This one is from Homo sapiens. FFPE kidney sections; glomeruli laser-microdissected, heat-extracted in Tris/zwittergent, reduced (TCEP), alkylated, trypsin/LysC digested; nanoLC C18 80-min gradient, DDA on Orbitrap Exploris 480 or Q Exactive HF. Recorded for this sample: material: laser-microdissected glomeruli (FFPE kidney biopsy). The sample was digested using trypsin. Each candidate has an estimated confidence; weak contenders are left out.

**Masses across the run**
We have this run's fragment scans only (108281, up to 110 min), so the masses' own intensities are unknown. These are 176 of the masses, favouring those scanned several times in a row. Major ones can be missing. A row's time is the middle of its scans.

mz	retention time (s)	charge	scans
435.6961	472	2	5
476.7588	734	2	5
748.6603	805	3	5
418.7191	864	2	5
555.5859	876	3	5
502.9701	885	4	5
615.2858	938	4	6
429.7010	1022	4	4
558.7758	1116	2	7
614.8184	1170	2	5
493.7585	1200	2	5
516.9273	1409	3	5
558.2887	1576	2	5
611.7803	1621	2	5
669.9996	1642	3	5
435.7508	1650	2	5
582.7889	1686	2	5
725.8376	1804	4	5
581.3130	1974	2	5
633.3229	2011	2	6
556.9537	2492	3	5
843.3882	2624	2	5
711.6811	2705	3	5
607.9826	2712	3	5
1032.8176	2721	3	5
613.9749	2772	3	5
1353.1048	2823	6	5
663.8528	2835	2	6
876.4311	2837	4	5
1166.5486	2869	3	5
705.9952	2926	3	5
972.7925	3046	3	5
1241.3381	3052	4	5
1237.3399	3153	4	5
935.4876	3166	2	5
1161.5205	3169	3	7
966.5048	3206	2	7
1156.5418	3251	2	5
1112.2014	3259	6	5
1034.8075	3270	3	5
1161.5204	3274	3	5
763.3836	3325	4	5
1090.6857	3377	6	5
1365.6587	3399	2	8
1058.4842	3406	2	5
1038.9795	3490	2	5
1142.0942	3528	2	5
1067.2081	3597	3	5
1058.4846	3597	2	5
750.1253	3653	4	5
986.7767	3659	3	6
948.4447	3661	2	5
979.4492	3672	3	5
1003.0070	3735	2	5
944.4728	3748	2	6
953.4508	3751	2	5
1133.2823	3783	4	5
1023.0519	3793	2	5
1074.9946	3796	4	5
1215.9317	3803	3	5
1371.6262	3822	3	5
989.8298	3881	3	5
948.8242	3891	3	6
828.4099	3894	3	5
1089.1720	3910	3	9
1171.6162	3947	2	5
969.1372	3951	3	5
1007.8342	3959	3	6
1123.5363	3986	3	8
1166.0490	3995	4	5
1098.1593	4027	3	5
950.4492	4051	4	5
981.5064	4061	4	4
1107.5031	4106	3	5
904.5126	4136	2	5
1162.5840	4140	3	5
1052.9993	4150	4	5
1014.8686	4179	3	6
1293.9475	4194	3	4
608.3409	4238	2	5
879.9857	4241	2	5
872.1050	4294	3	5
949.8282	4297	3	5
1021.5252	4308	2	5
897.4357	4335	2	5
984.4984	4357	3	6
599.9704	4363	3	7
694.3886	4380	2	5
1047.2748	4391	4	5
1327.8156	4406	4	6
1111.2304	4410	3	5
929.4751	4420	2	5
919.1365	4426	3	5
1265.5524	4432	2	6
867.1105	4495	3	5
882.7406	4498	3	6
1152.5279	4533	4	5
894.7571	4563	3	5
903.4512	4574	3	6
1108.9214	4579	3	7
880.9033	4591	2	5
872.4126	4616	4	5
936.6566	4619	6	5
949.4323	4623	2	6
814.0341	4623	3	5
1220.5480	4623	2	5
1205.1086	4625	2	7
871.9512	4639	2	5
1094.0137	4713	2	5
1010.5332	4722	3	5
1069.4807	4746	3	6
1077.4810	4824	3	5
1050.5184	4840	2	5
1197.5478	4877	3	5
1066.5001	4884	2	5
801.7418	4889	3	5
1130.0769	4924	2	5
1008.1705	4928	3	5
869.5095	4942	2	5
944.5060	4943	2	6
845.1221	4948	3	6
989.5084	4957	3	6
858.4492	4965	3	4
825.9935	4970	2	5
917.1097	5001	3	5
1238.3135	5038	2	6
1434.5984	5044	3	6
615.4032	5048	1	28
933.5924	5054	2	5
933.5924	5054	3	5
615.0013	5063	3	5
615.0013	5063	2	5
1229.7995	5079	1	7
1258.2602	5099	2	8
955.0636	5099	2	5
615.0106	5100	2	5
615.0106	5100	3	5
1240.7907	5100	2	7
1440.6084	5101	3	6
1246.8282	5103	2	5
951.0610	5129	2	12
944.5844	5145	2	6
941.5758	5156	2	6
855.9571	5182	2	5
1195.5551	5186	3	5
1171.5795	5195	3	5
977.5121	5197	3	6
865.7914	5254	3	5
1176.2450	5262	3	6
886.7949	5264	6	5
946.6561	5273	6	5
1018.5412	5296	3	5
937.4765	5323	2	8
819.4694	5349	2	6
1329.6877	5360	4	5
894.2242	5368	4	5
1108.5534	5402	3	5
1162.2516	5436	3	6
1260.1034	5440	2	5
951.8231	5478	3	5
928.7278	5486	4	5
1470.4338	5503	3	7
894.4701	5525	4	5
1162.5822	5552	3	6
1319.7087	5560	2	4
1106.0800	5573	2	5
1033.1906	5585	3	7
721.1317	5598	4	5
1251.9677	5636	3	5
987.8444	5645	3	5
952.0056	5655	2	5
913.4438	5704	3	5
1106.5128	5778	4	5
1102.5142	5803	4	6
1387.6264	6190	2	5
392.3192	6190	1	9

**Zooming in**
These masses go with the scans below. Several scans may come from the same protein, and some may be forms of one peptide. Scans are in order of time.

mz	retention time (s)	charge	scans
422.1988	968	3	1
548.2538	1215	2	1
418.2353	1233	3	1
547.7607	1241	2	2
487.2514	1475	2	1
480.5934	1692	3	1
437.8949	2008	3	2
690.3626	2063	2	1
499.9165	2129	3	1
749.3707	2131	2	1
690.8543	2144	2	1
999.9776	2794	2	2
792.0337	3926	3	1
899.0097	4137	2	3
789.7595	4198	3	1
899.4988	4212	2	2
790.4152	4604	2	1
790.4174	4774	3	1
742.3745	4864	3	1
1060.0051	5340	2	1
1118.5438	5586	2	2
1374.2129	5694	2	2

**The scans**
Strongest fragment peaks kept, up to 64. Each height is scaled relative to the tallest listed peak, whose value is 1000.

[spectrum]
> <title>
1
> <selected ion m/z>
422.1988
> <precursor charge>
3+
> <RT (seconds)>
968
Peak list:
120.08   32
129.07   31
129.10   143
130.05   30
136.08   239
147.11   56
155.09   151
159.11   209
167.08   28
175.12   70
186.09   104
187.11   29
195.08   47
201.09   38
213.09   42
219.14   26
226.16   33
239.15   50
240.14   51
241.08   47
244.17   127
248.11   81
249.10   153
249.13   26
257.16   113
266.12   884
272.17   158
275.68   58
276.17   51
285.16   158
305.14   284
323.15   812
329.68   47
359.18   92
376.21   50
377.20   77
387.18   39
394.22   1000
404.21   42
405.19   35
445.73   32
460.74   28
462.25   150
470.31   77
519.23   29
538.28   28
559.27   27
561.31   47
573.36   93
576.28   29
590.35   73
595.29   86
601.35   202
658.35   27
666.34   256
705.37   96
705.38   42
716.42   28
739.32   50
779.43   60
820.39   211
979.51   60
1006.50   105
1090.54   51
Possible sequences:
- EESVDDKWTR	0.90
Fragment assignments:
y1	175.12
y2	276.17
y3	462.25
y4	590.35
y5	705.37
y6	820.39
y8	1006.50
y9-H2O(2+)	559.27
b2-H2O	241.08

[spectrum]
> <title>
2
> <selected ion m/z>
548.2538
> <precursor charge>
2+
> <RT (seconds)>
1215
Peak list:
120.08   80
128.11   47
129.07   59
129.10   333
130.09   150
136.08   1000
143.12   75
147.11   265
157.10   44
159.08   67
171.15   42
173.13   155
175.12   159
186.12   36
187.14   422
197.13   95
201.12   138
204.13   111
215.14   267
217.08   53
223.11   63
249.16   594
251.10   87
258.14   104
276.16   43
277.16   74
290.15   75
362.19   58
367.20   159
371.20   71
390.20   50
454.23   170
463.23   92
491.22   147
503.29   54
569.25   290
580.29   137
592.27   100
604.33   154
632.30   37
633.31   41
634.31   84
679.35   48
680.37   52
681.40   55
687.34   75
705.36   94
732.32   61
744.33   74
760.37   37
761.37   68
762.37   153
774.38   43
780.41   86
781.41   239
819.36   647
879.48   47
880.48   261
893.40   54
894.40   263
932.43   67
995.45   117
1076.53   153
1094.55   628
Possible sequences:
- YISYN(+0.98)SYGK	0.99
Fragment assignments:
y1	147.11
y2	204.13
y3	367.20
y4	454.23
y5	569.25
y6	732.32
y7	819.36
y8	932.43
b2	277.16
y1-H2O	129.10
y1-NH3	130.09
y2-H2O	186.12
a2	249.16
imm Y	136.08

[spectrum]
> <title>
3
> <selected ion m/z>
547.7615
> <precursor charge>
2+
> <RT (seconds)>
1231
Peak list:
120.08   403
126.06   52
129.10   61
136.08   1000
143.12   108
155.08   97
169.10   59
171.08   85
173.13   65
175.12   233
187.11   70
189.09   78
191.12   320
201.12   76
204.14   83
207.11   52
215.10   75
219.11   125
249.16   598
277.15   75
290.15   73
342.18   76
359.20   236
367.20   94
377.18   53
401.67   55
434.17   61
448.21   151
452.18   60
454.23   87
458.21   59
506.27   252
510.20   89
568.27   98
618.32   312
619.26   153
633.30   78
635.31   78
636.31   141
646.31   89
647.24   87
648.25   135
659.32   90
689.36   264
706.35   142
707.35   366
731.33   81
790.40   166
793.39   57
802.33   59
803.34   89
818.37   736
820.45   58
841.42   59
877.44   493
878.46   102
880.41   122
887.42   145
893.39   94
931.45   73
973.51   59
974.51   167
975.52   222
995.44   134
Relative to scan 2, the neutral mass is about 0.98 Da lighter. The peaks in common include that scan's b2, y2, y3 and y4. Shifted by that mass: that scan's y5 to 568.27, y6 to 731.33, y7 to 818.37, y8 to 931.45.
Possible sequences:
- YISYNSYGK	0.99
Fragment assignments:
y2	204.14
y3	367.20
y4	454.23
y5	568.27
y6	731.33
y7	818.37
y8	931.45
b2	277.15
y1-H2O	129.10
y2-NH3	187.11
a2	249.16
int SYNS	452.18
imm Y	136.08
Probably co-isolated: ESSSHHPGIAEFPSR (3+, m/z 546.59): y1 175.12, y3 359.20, y4 506.27, y5 635.31, y6 706.35, y9 973.51

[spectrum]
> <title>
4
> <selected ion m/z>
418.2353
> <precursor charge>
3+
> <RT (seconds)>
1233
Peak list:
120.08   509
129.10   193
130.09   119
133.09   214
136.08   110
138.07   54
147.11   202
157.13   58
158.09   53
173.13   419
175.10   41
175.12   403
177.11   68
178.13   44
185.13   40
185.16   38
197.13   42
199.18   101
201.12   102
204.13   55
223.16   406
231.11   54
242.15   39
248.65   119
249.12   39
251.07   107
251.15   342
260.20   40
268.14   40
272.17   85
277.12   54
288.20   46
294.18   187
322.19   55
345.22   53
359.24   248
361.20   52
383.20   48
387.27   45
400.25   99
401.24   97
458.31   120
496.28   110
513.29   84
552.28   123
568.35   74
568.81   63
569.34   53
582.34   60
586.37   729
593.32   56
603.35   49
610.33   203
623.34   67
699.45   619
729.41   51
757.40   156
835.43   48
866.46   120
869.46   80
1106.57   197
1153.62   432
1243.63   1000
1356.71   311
Possible sequences:
- VQRPEFHALR	0.99
Fragment assignments:
y1	175.12
y2	288.20
y3	359.24
y4(2+)	248.65
y5(2+)	322.19
y7	869.46
y8(2+)	513.29
y9	1153.62
b5	610.33
b6	757.40
y1-NH3	158.09
a5	582.34
a6	729.41
imm F	120.08

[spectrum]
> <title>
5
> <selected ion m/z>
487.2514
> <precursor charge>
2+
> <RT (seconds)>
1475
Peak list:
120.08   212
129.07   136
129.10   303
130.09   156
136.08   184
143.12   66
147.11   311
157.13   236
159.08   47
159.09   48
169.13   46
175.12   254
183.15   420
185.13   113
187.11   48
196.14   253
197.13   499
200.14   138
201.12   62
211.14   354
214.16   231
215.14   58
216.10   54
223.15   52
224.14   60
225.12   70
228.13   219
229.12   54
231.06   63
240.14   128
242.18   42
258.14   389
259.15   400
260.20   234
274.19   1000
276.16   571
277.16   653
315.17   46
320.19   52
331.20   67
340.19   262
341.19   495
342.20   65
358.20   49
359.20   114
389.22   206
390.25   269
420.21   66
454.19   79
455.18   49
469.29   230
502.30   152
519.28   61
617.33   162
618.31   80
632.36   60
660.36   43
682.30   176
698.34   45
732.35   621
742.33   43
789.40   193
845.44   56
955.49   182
Possible sequences:
- QIDDIDVR	0.99
Fragment assignments:
y1	175.12
y2	274.19
y3	389.22
y4	502.30
y5	617.33
y6	732.35
y7	845.44
b2-H2O	224.14
b2-NH3	225.12
b4-H2O	454.19
b4-NH3	455.18
b6-H2O	682.30
a2	214.16

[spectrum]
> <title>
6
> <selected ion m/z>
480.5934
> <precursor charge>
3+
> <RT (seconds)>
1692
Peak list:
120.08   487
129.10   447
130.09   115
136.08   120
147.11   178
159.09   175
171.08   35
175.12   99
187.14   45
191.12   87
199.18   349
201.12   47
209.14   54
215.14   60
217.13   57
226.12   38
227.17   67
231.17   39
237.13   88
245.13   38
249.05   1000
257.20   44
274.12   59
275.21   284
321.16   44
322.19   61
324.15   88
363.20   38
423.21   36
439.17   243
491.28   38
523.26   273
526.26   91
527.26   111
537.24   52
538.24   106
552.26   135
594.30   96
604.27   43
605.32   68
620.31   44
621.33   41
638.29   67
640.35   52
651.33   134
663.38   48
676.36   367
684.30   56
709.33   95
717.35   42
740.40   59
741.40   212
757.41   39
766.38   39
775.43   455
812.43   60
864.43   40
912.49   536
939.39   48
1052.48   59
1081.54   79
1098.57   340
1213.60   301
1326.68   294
Possible sequences:
- ILDWHVANTDKK	0.99
Fragment assignments:
y1	147.11
y2	275.21
y4	491.28
y5	605.32
y6	676.36
y7	775.43
y8	912.49
y9	1098.57
y10	1213.60
y11	1326.68
b2	227.17
y1-H2O	129.10
y1-NH3	130.09
y2-H2O	257.20
y7-H2O	757.41
y9-NH3	1081.54
a2	199.18
int HV-CO	209.14
int HV	237.13
int WH	324.15
int DWH	439.17
int DWHV	538.24
int LDWH	552.26
imm W	159.09
Probably co-isolated: IAHVELADAGQYR (3+, m/z 481.58): y1 175.12, b3 322.19, y4 523.26, y5 594.30, y6 709.33

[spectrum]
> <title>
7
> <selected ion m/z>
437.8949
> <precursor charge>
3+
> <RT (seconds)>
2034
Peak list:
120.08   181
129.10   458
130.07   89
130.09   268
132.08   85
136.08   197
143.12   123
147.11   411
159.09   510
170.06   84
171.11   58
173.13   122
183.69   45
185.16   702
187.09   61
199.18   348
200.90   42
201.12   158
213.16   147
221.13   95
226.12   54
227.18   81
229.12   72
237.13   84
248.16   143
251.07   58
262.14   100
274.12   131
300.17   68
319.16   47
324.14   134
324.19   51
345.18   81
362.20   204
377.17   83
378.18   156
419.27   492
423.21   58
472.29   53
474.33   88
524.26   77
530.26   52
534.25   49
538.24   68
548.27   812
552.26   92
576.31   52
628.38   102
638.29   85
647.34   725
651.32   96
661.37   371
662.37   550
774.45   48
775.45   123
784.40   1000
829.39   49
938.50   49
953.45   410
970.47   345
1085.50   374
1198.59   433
Relative to scan 6, the neutral mass is about 128.10 Da lighter. Recurring here: scan 6's b2 and y1. Shifted by that mass: that scan's y6 to 548.27 (y5 here), y7 to 647.34 (y6 here), y8 to 784.40 (y7 here), y9 to 970.47 (y8 here), y10 to 1085.50 (y9 here).
Possible sequences:
- ILDWHVANTDK	0.99
Fragment assignments:
y1	147.11
y2	262.14
y5	548.27
y6	647.34
y7	784.40
y8	970.47
y9	1085.50
y10	1198.59
b2	227.18
y1-H2O	129.10
y1-NH3	130.09
y3-H2O	345.18
y5-H2O	530.26
y8-NH3	953.45
y9-H2O(2+)	534.25
b3-H2O	324.19
a2	199.18
int VA-CO	143.12
int VA	171.11
int LD-CO	201.12
int LD	229.12
int HV	237.13
int WH	324.14
int DWHV	538.24
int LDWH	552.26
imm W	159.09

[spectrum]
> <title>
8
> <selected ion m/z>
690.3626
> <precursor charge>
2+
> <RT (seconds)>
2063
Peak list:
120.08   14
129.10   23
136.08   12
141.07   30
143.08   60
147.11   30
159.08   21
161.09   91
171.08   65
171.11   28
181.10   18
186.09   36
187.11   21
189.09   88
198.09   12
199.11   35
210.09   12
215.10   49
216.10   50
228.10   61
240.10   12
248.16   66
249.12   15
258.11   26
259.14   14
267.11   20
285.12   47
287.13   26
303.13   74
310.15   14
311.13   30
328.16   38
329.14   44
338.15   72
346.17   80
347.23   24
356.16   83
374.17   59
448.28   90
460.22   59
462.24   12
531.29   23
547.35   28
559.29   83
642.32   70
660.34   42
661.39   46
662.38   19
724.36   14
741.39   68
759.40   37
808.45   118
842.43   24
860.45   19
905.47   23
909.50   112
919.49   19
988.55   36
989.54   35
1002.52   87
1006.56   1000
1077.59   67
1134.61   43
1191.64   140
Possible sequences:
- STGGAPTFNVTVTK	0.99
Fragment assignments:
y1	147.11
y2	248.16
y3	347.23
y4	448.28
y5	547.35
y6	661.39
y7	808.45
y8	909.50
y9	1006.56
y10	1077.59
y11	1134.61
y12	1191.64
b2	189.09
b4	303.13
b5	374.17
y1-H2O	129.10
y9-H2O	988.55
y9-NH3	989.54
b2-H2O	171.08
b3-H2O	228.10
b4-H2O	285.12
b5-H2O	356.16
a2	161.09
a5	346.17
int TG-H2O	141.07
int TG	159.08
int PT-CO	171.11
int PT-H2O	181.10
int GGA	186.09
int TGG-H2O	198.09
int PT	199.11
int TGG	216.10
int TF	249.12
int TGGA	287.13
int PTFN	460.22
int TFNV	462.24
int PTFNV	559.29
int PTFNVT	660.34
imm F	120.08

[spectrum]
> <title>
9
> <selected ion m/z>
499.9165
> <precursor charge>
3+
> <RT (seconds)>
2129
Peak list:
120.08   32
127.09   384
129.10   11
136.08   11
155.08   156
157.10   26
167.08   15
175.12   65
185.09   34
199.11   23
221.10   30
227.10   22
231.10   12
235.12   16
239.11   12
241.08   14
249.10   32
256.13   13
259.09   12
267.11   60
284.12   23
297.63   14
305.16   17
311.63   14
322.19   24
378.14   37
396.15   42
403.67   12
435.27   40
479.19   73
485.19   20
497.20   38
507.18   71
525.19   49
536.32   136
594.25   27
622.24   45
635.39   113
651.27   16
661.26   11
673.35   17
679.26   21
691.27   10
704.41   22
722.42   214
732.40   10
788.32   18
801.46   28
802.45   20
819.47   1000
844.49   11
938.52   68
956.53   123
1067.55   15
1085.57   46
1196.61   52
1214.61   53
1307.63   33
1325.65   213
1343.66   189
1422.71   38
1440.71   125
Possible sequences:
- GPEEEHPSVTLFR	0.99
Fragment assignments:
y1	175.12
y2	322.19
y3	435.27
y4	536.32
y5	635.39
y6	722.42
y7	819.47
y8	956.53
y9	1085.57
y10	1214.61
y11	1343.66
y12	1440.71
b2	155.08
b3	284.12
y2-NH3	305.16
y6-H2O	704.41
y7-H2O	801.46
y7-NH3	802.45
y8-H2O	938.52
y9-H2O	1067.55
y10-H2O	1196.61
y11-H2O	1325.65
y12-H2O	1422.71
b6-H2O	661.26
a2	127.09
a3	256.13
int PS-CO	157.10
int PS-H2O	167.08
int PS	185.09
int PE-CO	199.11
int PE	227.10
int EE-CO	231.10
int HP	235.12
int EH-CO	239.11
int EE-H2O	241.08
int EH-H2O	249.10
int EE	259.09
int EH	267.11
int EEH-H2O	378.14
int EEH	396.15
int PEEE	485.19
int EEEH	525.19
int PEEEH	622.24
imm F	120.08

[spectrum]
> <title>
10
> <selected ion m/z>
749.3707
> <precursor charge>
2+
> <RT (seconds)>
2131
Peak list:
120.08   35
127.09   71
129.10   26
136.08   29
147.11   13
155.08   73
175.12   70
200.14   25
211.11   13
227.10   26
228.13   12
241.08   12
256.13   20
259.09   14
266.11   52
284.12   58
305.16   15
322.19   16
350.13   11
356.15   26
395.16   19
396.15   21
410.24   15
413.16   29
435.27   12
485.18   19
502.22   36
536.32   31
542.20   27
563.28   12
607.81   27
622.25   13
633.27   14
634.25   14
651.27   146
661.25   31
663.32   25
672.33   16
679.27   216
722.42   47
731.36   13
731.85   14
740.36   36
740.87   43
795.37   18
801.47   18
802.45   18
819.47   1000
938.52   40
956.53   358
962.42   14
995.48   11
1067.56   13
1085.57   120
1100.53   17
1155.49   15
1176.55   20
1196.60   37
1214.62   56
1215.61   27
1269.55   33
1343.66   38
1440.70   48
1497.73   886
The same neutral mass as scan 9, at another charge and at about the same time. Recurring here: scan 9's y4, y6, y7, y8, y9, y10, y11 and y12.
Possible sequences:
- GPEEEHPSVTLFR	0.99
Fragment assignments:
y1	175.12
y2	322.19
y3	435.27
y4	536.32
y6	722.42
y7	819.47
y7(2+)	410.24
y8	956.53
y9	1085.57
y10	1214.62
y10(2+)	607.81
y11	1343.66
y11(2+)	672.33
y12	1440.70
b2	155.08
b3	284.12
b4	413.16
b5	542.20
b6	679.27
b9	962.42
b11	1176.55
y2-NH3	305.16
y7-H2O	801.47
y7-NH3	802.45
y8-H2O	938.52
y9-H2O	1067.56
y10-H2O	1196.60
y11-H2O(2+)	663.32
b3-H2O	266.11
b4-H2O	395.16
b6-H2O	661.25
a2	127.09
a3	256.13
a6	651.27
precursor-H2O(2+)	740.36
precursor	1497.73
int PE	227.10
int EE-H2O	241.08
int EE	259.09
int PEE	356.15
int EEH	396.15
int PEEEH	622.25
imm F	120.08
precursor-H2O(2+)+i	740.87

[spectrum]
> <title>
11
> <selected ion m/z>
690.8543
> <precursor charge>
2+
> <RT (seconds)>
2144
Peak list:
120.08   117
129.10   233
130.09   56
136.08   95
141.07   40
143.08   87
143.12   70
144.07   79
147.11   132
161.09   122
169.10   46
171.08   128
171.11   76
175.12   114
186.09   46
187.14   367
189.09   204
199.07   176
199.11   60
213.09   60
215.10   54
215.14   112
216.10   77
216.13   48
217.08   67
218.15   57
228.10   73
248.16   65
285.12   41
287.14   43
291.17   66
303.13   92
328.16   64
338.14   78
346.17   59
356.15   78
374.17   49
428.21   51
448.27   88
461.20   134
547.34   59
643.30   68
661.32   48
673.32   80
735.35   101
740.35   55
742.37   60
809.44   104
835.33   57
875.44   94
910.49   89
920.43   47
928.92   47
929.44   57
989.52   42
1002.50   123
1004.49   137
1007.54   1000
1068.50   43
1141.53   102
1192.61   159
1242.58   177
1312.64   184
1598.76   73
Compared with scan 8, the neutral mass is about 0.98 Da heavier. Shared peaks include that scan's b2, b4, b5, y1, y2, y4 and y5. Shifted by that mass: scan 8's y7 to 809.44, y8 to 910.49, y9 to 1007.54, y12 to 1192.61.
Possible sequences:
- STGGAPTFN(+0.98)VTVTK	0.95
Fragment assignments:
y1	147.11
y2	248.16
y4	448.27
y5	547.34
y7	809.44
y8	910.49
y9	1007.54
y12	1192.61
b2	189.09
b4	303.13
b5	374.17
y1-H2O	129.10
y1-NH3	130.09
y9-H2O	989.52
b2-H2O	171.08
b3-H2O	228.10
b4-H2O	285.12
b5-H2O	356.15
a2	161.09
a5	346.17
int AP	169.10
int PT-CO	171.11
int GGA	186.09
int PT	199.11
int N(+0.98)V	215.10
int TGG	216.10
int TGGA	287.14
int PTFN(+0.98)	461.20
int PTFN(+0.98)VT	661.32
imm F	120.08

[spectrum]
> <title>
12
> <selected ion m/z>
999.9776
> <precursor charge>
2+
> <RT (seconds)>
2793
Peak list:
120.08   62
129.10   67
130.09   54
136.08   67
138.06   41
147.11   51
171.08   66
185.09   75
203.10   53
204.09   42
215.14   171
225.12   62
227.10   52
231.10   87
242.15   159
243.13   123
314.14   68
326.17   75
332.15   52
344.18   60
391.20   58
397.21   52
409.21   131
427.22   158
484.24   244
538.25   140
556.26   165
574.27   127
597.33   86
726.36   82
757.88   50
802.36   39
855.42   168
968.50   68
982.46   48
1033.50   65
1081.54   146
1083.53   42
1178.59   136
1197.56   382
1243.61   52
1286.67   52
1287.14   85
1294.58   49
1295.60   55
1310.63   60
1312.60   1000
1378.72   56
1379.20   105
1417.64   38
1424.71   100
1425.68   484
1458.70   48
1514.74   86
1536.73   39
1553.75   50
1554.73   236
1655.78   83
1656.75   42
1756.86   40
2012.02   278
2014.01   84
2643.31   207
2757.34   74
Possible sequences:
- ELTTEIDNN(+0.98)IEQ(+0.98)ISSYK	0.95
- ELTTEIDN(+0.98)NIEQ(+0.98)ISSYK	0.05
Positional isomers that this scan does not fully resolve.
Fragment assignments for the leading candidate:
y1	147.11
y3	397.21
y4	484.24
y5	597.33
y6	726.36
y7	855.42
y8	968.50
y9	1083.53
y10	1197.56
y11	1312.60
y12	1425.68
y13	1554.73
y14	1655.78
b2	243.13
b3	344.18
b5	574.27
y1-H2O	129.10
y1-NH3	130.09
y11-H2O	1294.58
y13-H2O	1536.73
b2-H2O	225.12
b3-H2O	326.17
b4-H2O	427.22
b5-H2O	556.26
a2	215.14
int TT-H2O	185.09
int TT	203.10
int TE	231.10
int TTE-H2O	314.14
int TTE	332.15
imm Y	136.08

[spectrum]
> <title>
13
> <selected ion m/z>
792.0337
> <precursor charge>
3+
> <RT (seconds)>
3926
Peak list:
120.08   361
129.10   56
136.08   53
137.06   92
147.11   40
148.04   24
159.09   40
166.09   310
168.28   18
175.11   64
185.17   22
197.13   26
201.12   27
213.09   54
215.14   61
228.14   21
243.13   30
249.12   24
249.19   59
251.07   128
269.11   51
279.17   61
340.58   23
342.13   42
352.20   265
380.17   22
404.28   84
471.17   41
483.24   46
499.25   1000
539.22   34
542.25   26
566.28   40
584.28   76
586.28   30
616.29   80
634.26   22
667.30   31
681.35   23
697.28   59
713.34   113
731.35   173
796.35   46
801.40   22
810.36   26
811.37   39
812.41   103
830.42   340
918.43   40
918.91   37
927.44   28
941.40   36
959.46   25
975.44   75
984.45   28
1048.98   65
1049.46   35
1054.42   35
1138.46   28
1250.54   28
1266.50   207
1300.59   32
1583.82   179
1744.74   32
Possible sequences:
- TIHMTFVPDEEVGGHQGMELF	0.99
Fragment assignments:
y1	166.09
y2	279.17
y8	918.43
y9	975.44
b2	215.14
b3	352.20
b4	483.24
b5	584.28
b6	731.35
b7	830.42
b10(2+)	586.28
b11	1300.59
b2-H2O	197.13
b5-H2O	566.28
b6-H2O	713.34
b7-H2O	812.41
int PD	213.09
int EL	243.13
int TF	249.12
int HM	269.11
int PDE	342.13
int GGHQ	380.17
int PDEE	471.17
imm F	120.08

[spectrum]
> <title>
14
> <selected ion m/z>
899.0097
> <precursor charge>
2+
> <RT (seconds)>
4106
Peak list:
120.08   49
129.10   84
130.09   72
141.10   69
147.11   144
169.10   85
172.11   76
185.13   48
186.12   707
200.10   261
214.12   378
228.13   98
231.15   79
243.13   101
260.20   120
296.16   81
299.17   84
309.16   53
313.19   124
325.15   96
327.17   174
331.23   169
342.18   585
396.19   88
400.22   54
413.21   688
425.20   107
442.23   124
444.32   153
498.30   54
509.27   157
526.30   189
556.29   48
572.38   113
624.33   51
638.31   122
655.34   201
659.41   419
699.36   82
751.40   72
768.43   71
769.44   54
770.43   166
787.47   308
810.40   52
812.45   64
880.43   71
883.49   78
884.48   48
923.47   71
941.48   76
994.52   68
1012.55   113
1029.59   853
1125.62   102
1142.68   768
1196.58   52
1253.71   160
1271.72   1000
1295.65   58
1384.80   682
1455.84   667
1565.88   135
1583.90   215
Possible sequences:
- NVQALEIELQSQLALK	0.99
Fragment assignments:
y1	147.11
y2	260.20
y3	331.23
y4	444.32
y5	572.38
y6	659.41
y7	787.47
y9	1029.59
y10	1142.68
y11	1271.72
y12	1384.80
y13	1455.84
y14	1583.90
b2	214.12
b3	342.18
b4	413.21
b5	526.30
b6	655.34
b7	768.43
y1-H2O	129.10
y1-NH3	130.09
y11-H2O	1253.71
y14-H2O	1565.88
b3-NH3	325.15
b4-NH3	396.19
b5-NH3	509.27
b6-NH3	638.31
b7-NH3	751.40
b8-NH3	880.43
a2	186.12
a5	498.30
int QA-CO	172.11
int AL	185.13
int QA	200.10
int VQ	228.13
int LE	243.13
int VQA	299.17
int QAL	313.19
int SQLA	400.22
int QALE	442.23

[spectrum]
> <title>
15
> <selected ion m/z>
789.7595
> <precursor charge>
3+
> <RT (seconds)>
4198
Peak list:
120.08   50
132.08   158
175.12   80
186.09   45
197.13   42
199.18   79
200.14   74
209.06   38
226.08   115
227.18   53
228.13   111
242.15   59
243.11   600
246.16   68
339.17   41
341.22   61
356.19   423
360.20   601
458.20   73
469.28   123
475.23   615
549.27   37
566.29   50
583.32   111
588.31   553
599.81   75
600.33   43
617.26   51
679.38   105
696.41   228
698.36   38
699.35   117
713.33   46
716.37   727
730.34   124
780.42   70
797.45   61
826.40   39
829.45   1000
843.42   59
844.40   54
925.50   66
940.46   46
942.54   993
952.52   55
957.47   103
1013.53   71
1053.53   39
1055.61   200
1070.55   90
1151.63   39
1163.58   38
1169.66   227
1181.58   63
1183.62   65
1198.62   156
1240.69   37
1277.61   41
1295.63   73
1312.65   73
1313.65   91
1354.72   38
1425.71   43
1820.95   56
Possible sequences:
- NQILNLTTDNANILLQIDNAR	0.99
Fragment assignments:
y1	175.12
y2	246.16
y3	360.20
y4	475.23
y5	588.31
y6	716.37
y7	829.45
y8	942.54
y9	1055.61
y10	1169.66
b2	243.11
b3	356.19
b4	469.28
b5	583.32
b6	696.41
b7	797.45
b9	1013.53
b11	1198.62
b12	1312.65
y4-NH3	458.20
y6-H2O	698.36
y6-NH3	699.35
y8-NH3	925.50
b2-NH3	226.08
b3-NH3	339.17
b5-NH3	566.29
b6-NH3	679.38
b7-NH3	780.42
b11-NH3	1181.58
b12-NH3	1295.63
int NA	186.09
int IL-CO	199.18
int LN-CO	200.14
int IL	227.18
int LN	228.13
int QI	242.15
int ILN	341.22
b12+i	1313.65

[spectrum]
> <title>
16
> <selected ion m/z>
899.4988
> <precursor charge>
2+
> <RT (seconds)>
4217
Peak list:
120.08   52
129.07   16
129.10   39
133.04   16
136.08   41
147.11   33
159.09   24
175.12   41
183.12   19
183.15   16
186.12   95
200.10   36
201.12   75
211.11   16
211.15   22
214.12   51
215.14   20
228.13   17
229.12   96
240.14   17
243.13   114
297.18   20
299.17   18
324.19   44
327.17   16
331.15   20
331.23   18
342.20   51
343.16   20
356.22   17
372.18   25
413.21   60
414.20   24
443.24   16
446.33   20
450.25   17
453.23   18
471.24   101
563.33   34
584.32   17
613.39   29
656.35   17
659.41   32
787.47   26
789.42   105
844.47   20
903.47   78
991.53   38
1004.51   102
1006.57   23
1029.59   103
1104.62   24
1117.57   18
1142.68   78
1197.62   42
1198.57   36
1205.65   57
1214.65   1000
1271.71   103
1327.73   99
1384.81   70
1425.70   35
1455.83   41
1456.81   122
Compared with scan 14, this peptide measures about 0.98 Da heavier. The peaks in common include that scan's y3, y6, y7, y9, y10, y11, y12 and y13. Moved by the same mass: scan 14's b3 to 343.16, b4 to 414.20.
Possible sequences:
- NVQ(+0.98)ALEIELQSQLALK	0.85
- N(+0.98)VQALEIELQSQLALK	0.10
Positional isomers that this scan does not fully resolve.
Fragment assignments for the leading candidate:
y1	147.11
y3	331.23
y6	659.41
y7	787.47
y9	1029.59
y10	1142.68
y11	1271.71
y12	1384.81
y13	1455.83
b2	214.12
b3	343.16
b4	414.20
y1-H2O	129.10
y10-NH3(2+)	563.33
a2	186.12
Probably co-isolated: EVIELPLTNPELFQR (2+, m/z 899.49): y1 175.12, b2 229.12, b3 342.20, y3 450.25, b4 471.24, y6 789.42, y7 903.47, y8 1004.51, y10 1214.65, y11 1327.73

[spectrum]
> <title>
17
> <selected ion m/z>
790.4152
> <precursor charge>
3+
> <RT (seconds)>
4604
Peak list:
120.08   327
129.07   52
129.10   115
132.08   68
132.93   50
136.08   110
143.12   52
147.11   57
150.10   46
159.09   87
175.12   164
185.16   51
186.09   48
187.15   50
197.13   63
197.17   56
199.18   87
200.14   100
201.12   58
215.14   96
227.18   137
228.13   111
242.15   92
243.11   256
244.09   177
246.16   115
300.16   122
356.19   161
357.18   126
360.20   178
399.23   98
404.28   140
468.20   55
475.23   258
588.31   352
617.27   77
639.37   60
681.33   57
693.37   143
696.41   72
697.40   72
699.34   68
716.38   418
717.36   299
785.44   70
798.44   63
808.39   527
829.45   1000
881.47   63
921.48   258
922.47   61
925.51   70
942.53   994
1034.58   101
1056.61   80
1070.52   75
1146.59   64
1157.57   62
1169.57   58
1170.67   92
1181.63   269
Possible sequences:
- N(+0.98)QILNLTTDNAN(+0.98)ILLQIDNAR	0.30
- N(+0.98)QILNLTTDN(+0.98)ANILLQIDNAR	0.15
- NQ(+0.98)ILNLTTDNAN(+0.98)ILLQIDNAR	0.15
- NQILN(+0.98)LTTDNAN(+0.98)ILLQIDNAR	0.10
Positional isomers that this scan does not fully resolve.
Fragment assignments for the leading candidate:
y1	175.12
y2	246.16
y3	360.20
y4	475.23
y5	588.31
y6	716.38
y7	829.45
y8	942.53
y10	1170.67
b2	244.09
b3	357.18
b6	697.40
b7	798.44
y6-NH3	699.34
y8-NH3	925.51
b8-H2O	881.47
int NA	186.09
int LT-CO	187.15
int LT-H2O	197.13
int IL-CO	199.18
int LN-CO	200.14
int LT	215.14
int IL	227.18
int LN	228.13
int QI	242.15
int AN(+0.98)I	300.16

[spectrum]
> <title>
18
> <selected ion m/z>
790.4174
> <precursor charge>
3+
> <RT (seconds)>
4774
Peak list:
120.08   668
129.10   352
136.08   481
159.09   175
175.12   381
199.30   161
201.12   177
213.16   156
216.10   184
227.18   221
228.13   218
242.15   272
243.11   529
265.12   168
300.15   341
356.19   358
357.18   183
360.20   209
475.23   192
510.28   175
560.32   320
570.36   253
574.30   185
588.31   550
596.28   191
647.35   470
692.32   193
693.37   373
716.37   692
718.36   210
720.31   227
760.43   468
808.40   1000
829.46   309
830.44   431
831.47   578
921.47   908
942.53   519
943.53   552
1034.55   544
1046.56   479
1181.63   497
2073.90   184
Possible sequences:
- NQILN(+0.98)LTTDN(+0.98)ANILLQIDNAR	0.35
- NQILNLTTDN(+0.98)AN(+0.98)ILLQIDNAR	0.25
- NQILN(+0.98)LTTDNAN(+0.98)ILLQIDNAR	0.15
Positional isomers that this scan does not fully resolve.
Fragment assignments for the leading candidate:
y1	175.12
y3	360.20
y4	475.23
y5	588.31
y6	716.37
y7	829.46
y8	942.53
b2	243.11
b3	356.19
y8+i	943.53

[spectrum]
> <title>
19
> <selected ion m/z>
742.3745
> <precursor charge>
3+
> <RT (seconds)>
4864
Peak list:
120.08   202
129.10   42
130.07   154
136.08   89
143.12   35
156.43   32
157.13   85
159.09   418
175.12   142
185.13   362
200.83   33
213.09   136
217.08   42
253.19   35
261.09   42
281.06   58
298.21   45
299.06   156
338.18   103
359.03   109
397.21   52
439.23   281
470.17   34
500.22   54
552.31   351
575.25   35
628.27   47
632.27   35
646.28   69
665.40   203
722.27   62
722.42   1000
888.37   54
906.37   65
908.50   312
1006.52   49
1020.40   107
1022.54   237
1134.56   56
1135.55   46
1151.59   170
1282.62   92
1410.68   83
Possible sequences:
- IAIPDFGTGAMENWGLITYR	0.99
Fragment assignments:
y1	175.12
y2	338.18
y3	439.23
y4	552.31
y5	665.40
y6	722.42
y7	908.50
y8	1022.54
y9	1151.59
y10	1282.62
y12	1410.68
b2	185.13
b3	298.21
y9-NH3	1134.56
a2	157.13
int PD	213.09
int ME	261.09
int AIPD	397.21
imm F	120.08
imm Y	136.08
imm W	159.09

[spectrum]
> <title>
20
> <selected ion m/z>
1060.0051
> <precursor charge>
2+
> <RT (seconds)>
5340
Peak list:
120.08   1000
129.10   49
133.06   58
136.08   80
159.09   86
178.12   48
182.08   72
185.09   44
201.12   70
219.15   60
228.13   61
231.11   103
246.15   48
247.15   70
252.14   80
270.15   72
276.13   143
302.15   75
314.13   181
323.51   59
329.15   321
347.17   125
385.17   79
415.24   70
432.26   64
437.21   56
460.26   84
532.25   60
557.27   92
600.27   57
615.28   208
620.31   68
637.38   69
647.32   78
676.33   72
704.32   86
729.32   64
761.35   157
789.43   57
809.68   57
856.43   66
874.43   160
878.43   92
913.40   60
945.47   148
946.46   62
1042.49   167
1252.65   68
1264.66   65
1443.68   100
Possible sequences:
- AGFALDEGIANPTDAFTVFY	0.99
Fragment assignments:
y1	182.08
y2	329.15
y5	676.33
b3	276.13
b4	347.17
b5	460.26
b7	704.32
b8	761.35
b9	874.43
b10	945.47
b15	1443.68
b6-H2O	557.27
b9-H2O	856.43
b11-NH3	1042.49
a5	432.26
int TV	201.12
int VF-CO	219.15
int VF	247.15
int PTD	314.13
int PTDA	385.17
imm F	120.08
imm Y	136.08

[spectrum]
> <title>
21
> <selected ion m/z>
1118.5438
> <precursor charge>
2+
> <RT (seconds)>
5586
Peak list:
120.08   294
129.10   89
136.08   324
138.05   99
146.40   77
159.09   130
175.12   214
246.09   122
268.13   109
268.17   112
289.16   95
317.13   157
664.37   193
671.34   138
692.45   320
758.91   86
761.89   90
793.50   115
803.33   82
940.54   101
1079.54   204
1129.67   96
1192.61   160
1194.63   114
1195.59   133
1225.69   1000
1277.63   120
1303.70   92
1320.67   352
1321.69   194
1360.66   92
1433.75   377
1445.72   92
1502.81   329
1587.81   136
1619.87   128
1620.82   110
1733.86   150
Possible sequences:
- NMAWNWIQLNWDYLVNR	0.99
Fragment assignments:
y1	175.12
y2	289.16
y5	664.37
y8	1079.54
y9	1192.61
y10	1320.67
y11	1433.75
y13	1733.86
b2	246.09
b3	317.13
b6	803.33
imm Y	136.08
imm W	159.09

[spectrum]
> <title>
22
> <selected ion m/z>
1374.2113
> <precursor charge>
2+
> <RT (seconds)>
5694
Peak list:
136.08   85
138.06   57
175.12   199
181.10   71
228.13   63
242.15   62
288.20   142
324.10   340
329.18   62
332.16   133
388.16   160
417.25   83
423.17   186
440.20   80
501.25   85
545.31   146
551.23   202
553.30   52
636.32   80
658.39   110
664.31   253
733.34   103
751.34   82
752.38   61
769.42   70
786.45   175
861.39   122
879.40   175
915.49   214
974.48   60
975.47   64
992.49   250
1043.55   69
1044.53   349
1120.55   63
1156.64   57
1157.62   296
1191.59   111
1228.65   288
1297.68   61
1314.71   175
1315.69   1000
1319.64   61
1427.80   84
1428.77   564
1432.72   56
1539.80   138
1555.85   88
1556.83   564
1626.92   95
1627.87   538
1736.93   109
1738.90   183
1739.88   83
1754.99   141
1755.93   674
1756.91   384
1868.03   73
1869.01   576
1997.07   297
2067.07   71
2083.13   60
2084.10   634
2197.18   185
Possible sequences:
- YC(+57.02)VQLSQIQAQISALEEQLQQ(+0.98)IR	0.95
Fragment assignments:
y1	175.12
y2	288.20
y3	417.25
y4	545.31
y5	658.39
y6	786.45
y7	915.49
y8	1044.53
y9	1157.62
y10	1228.65
y11	1315.69
y12	1428.77
y13	1556.83
y14	1627.87
y15	1755.93
y16	1869.01
y17	1997.07
y18	2084.10
y19	2197.18
b2	324.10
b3	423.17
b4	551.23
b5	664.31
b6	751.34
b7	879.40
b8	992.49
b9	1120.55
b10	1191.59
b11	1319.64
b12	1432.72
y6-NH3	769.42
y11-H2O	1297.68
y13-NH3	1539.80
y15-NH3	1738.90
y18-NH3	2067.07
b6-H2O	733.34
b7-H2O	861.39
b8-H2O	974.48
a5	636.32
int VQ	228.13
int QL	242.15
int QLS	329.18
int C(+57.02)VQ	388.16
int C(+57.02)VQL	501.25
imm Y	136.08

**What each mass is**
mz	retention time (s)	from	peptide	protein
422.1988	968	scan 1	EESVDDKWTR	ENPEP
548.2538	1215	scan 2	YISYN(+0.98)SYGK	ENPEP
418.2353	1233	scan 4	VQRPEFHALR	ACY1
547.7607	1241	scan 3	YISYNSYGK	ENPEP
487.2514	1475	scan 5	QIDDIDVR	APOB
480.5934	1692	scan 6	ILDWHVANTDKK	TALDO1
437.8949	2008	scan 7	ILDWHVANTDK	TALDO1
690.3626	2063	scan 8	STGGAPTFNVTVTK	PFN1
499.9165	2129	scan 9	GPEEEHPSVTLFR	ACY1
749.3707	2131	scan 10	GPEEEHPSVTLFR	ACY1
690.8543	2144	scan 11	STGGAPTFN(+0.98)VTVTK	PFN1
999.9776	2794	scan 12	ELTTEIDNN(+0.98)IEQ(+0.98)ISSYK (site uncertain)	KRT10 (or a close relative), a contaminant
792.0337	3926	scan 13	TIHMTFVPDEEVGGHQGMELF	ACY1
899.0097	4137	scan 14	NVQALEIELQSQLALK	KRT10 (or a close relative), a contaminant
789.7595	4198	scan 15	NQILNLTTDNANILLQIDNAR	KRT10 (or a close relative), a contaminant
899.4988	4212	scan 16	NVQ(+0.98)ALEIELQSQLALK (site uncertain)	KRT10 (or a close relative), a contaminant
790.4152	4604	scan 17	N(+0.98)QILNLTTDNAN(+0.98)ILLQIDNAR (only a guess)	KRT10 (or a close relative), a contaminant, if the peptide is right
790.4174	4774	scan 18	NQILN(+0.98)LTTDN(+0.98)ANILLQIDNAR (only a guess)	KRT10 (or a close relative), a contaminant, if the peptide is right
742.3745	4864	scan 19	IAIPDFGTGAMENWGLITYR	ENPEP
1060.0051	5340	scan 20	AGFALDEGIANPTDAFTVFY	ACY1
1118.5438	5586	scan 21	NMAWNWIQLNWDYLVNR	ENPEP
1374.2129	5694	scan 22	YC(+57.02)VQLSQIQAQISALEEQLQQ(+0.98)IR	KRT10 (or a close relative), a contaminant

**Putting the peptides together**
- Scans 1, 2, 3, 19 and 21: 4 peptides of Glutamyl aminopeptidase (ENPEP, Q07075). These scans cover residues 264-273, 349-368 and 856-881 of its 957 residues.
- Scans 4, 9, 10, 13 and 20: 4 peptides of Aminoacylase-1 (ACY1, Q03154). These scans cover residues 5-17 and 138-188 of its 408 residues.
- Scans 6 and 7: 2 peptides of Transaldolase (TALDO1, P37837). These scans cover residues 193-204 of its 337 residues.
- Scans 12, 14, 15, 16 and 22: 4 peptides of Keratin, type I cytoskeletal 10 (KRT10, P13645), a common contaminant. These scans cover residues 208-228, 346-362, 371-386 and 400-422 of its 584 residues. Scans 17 and 18 may belong here too.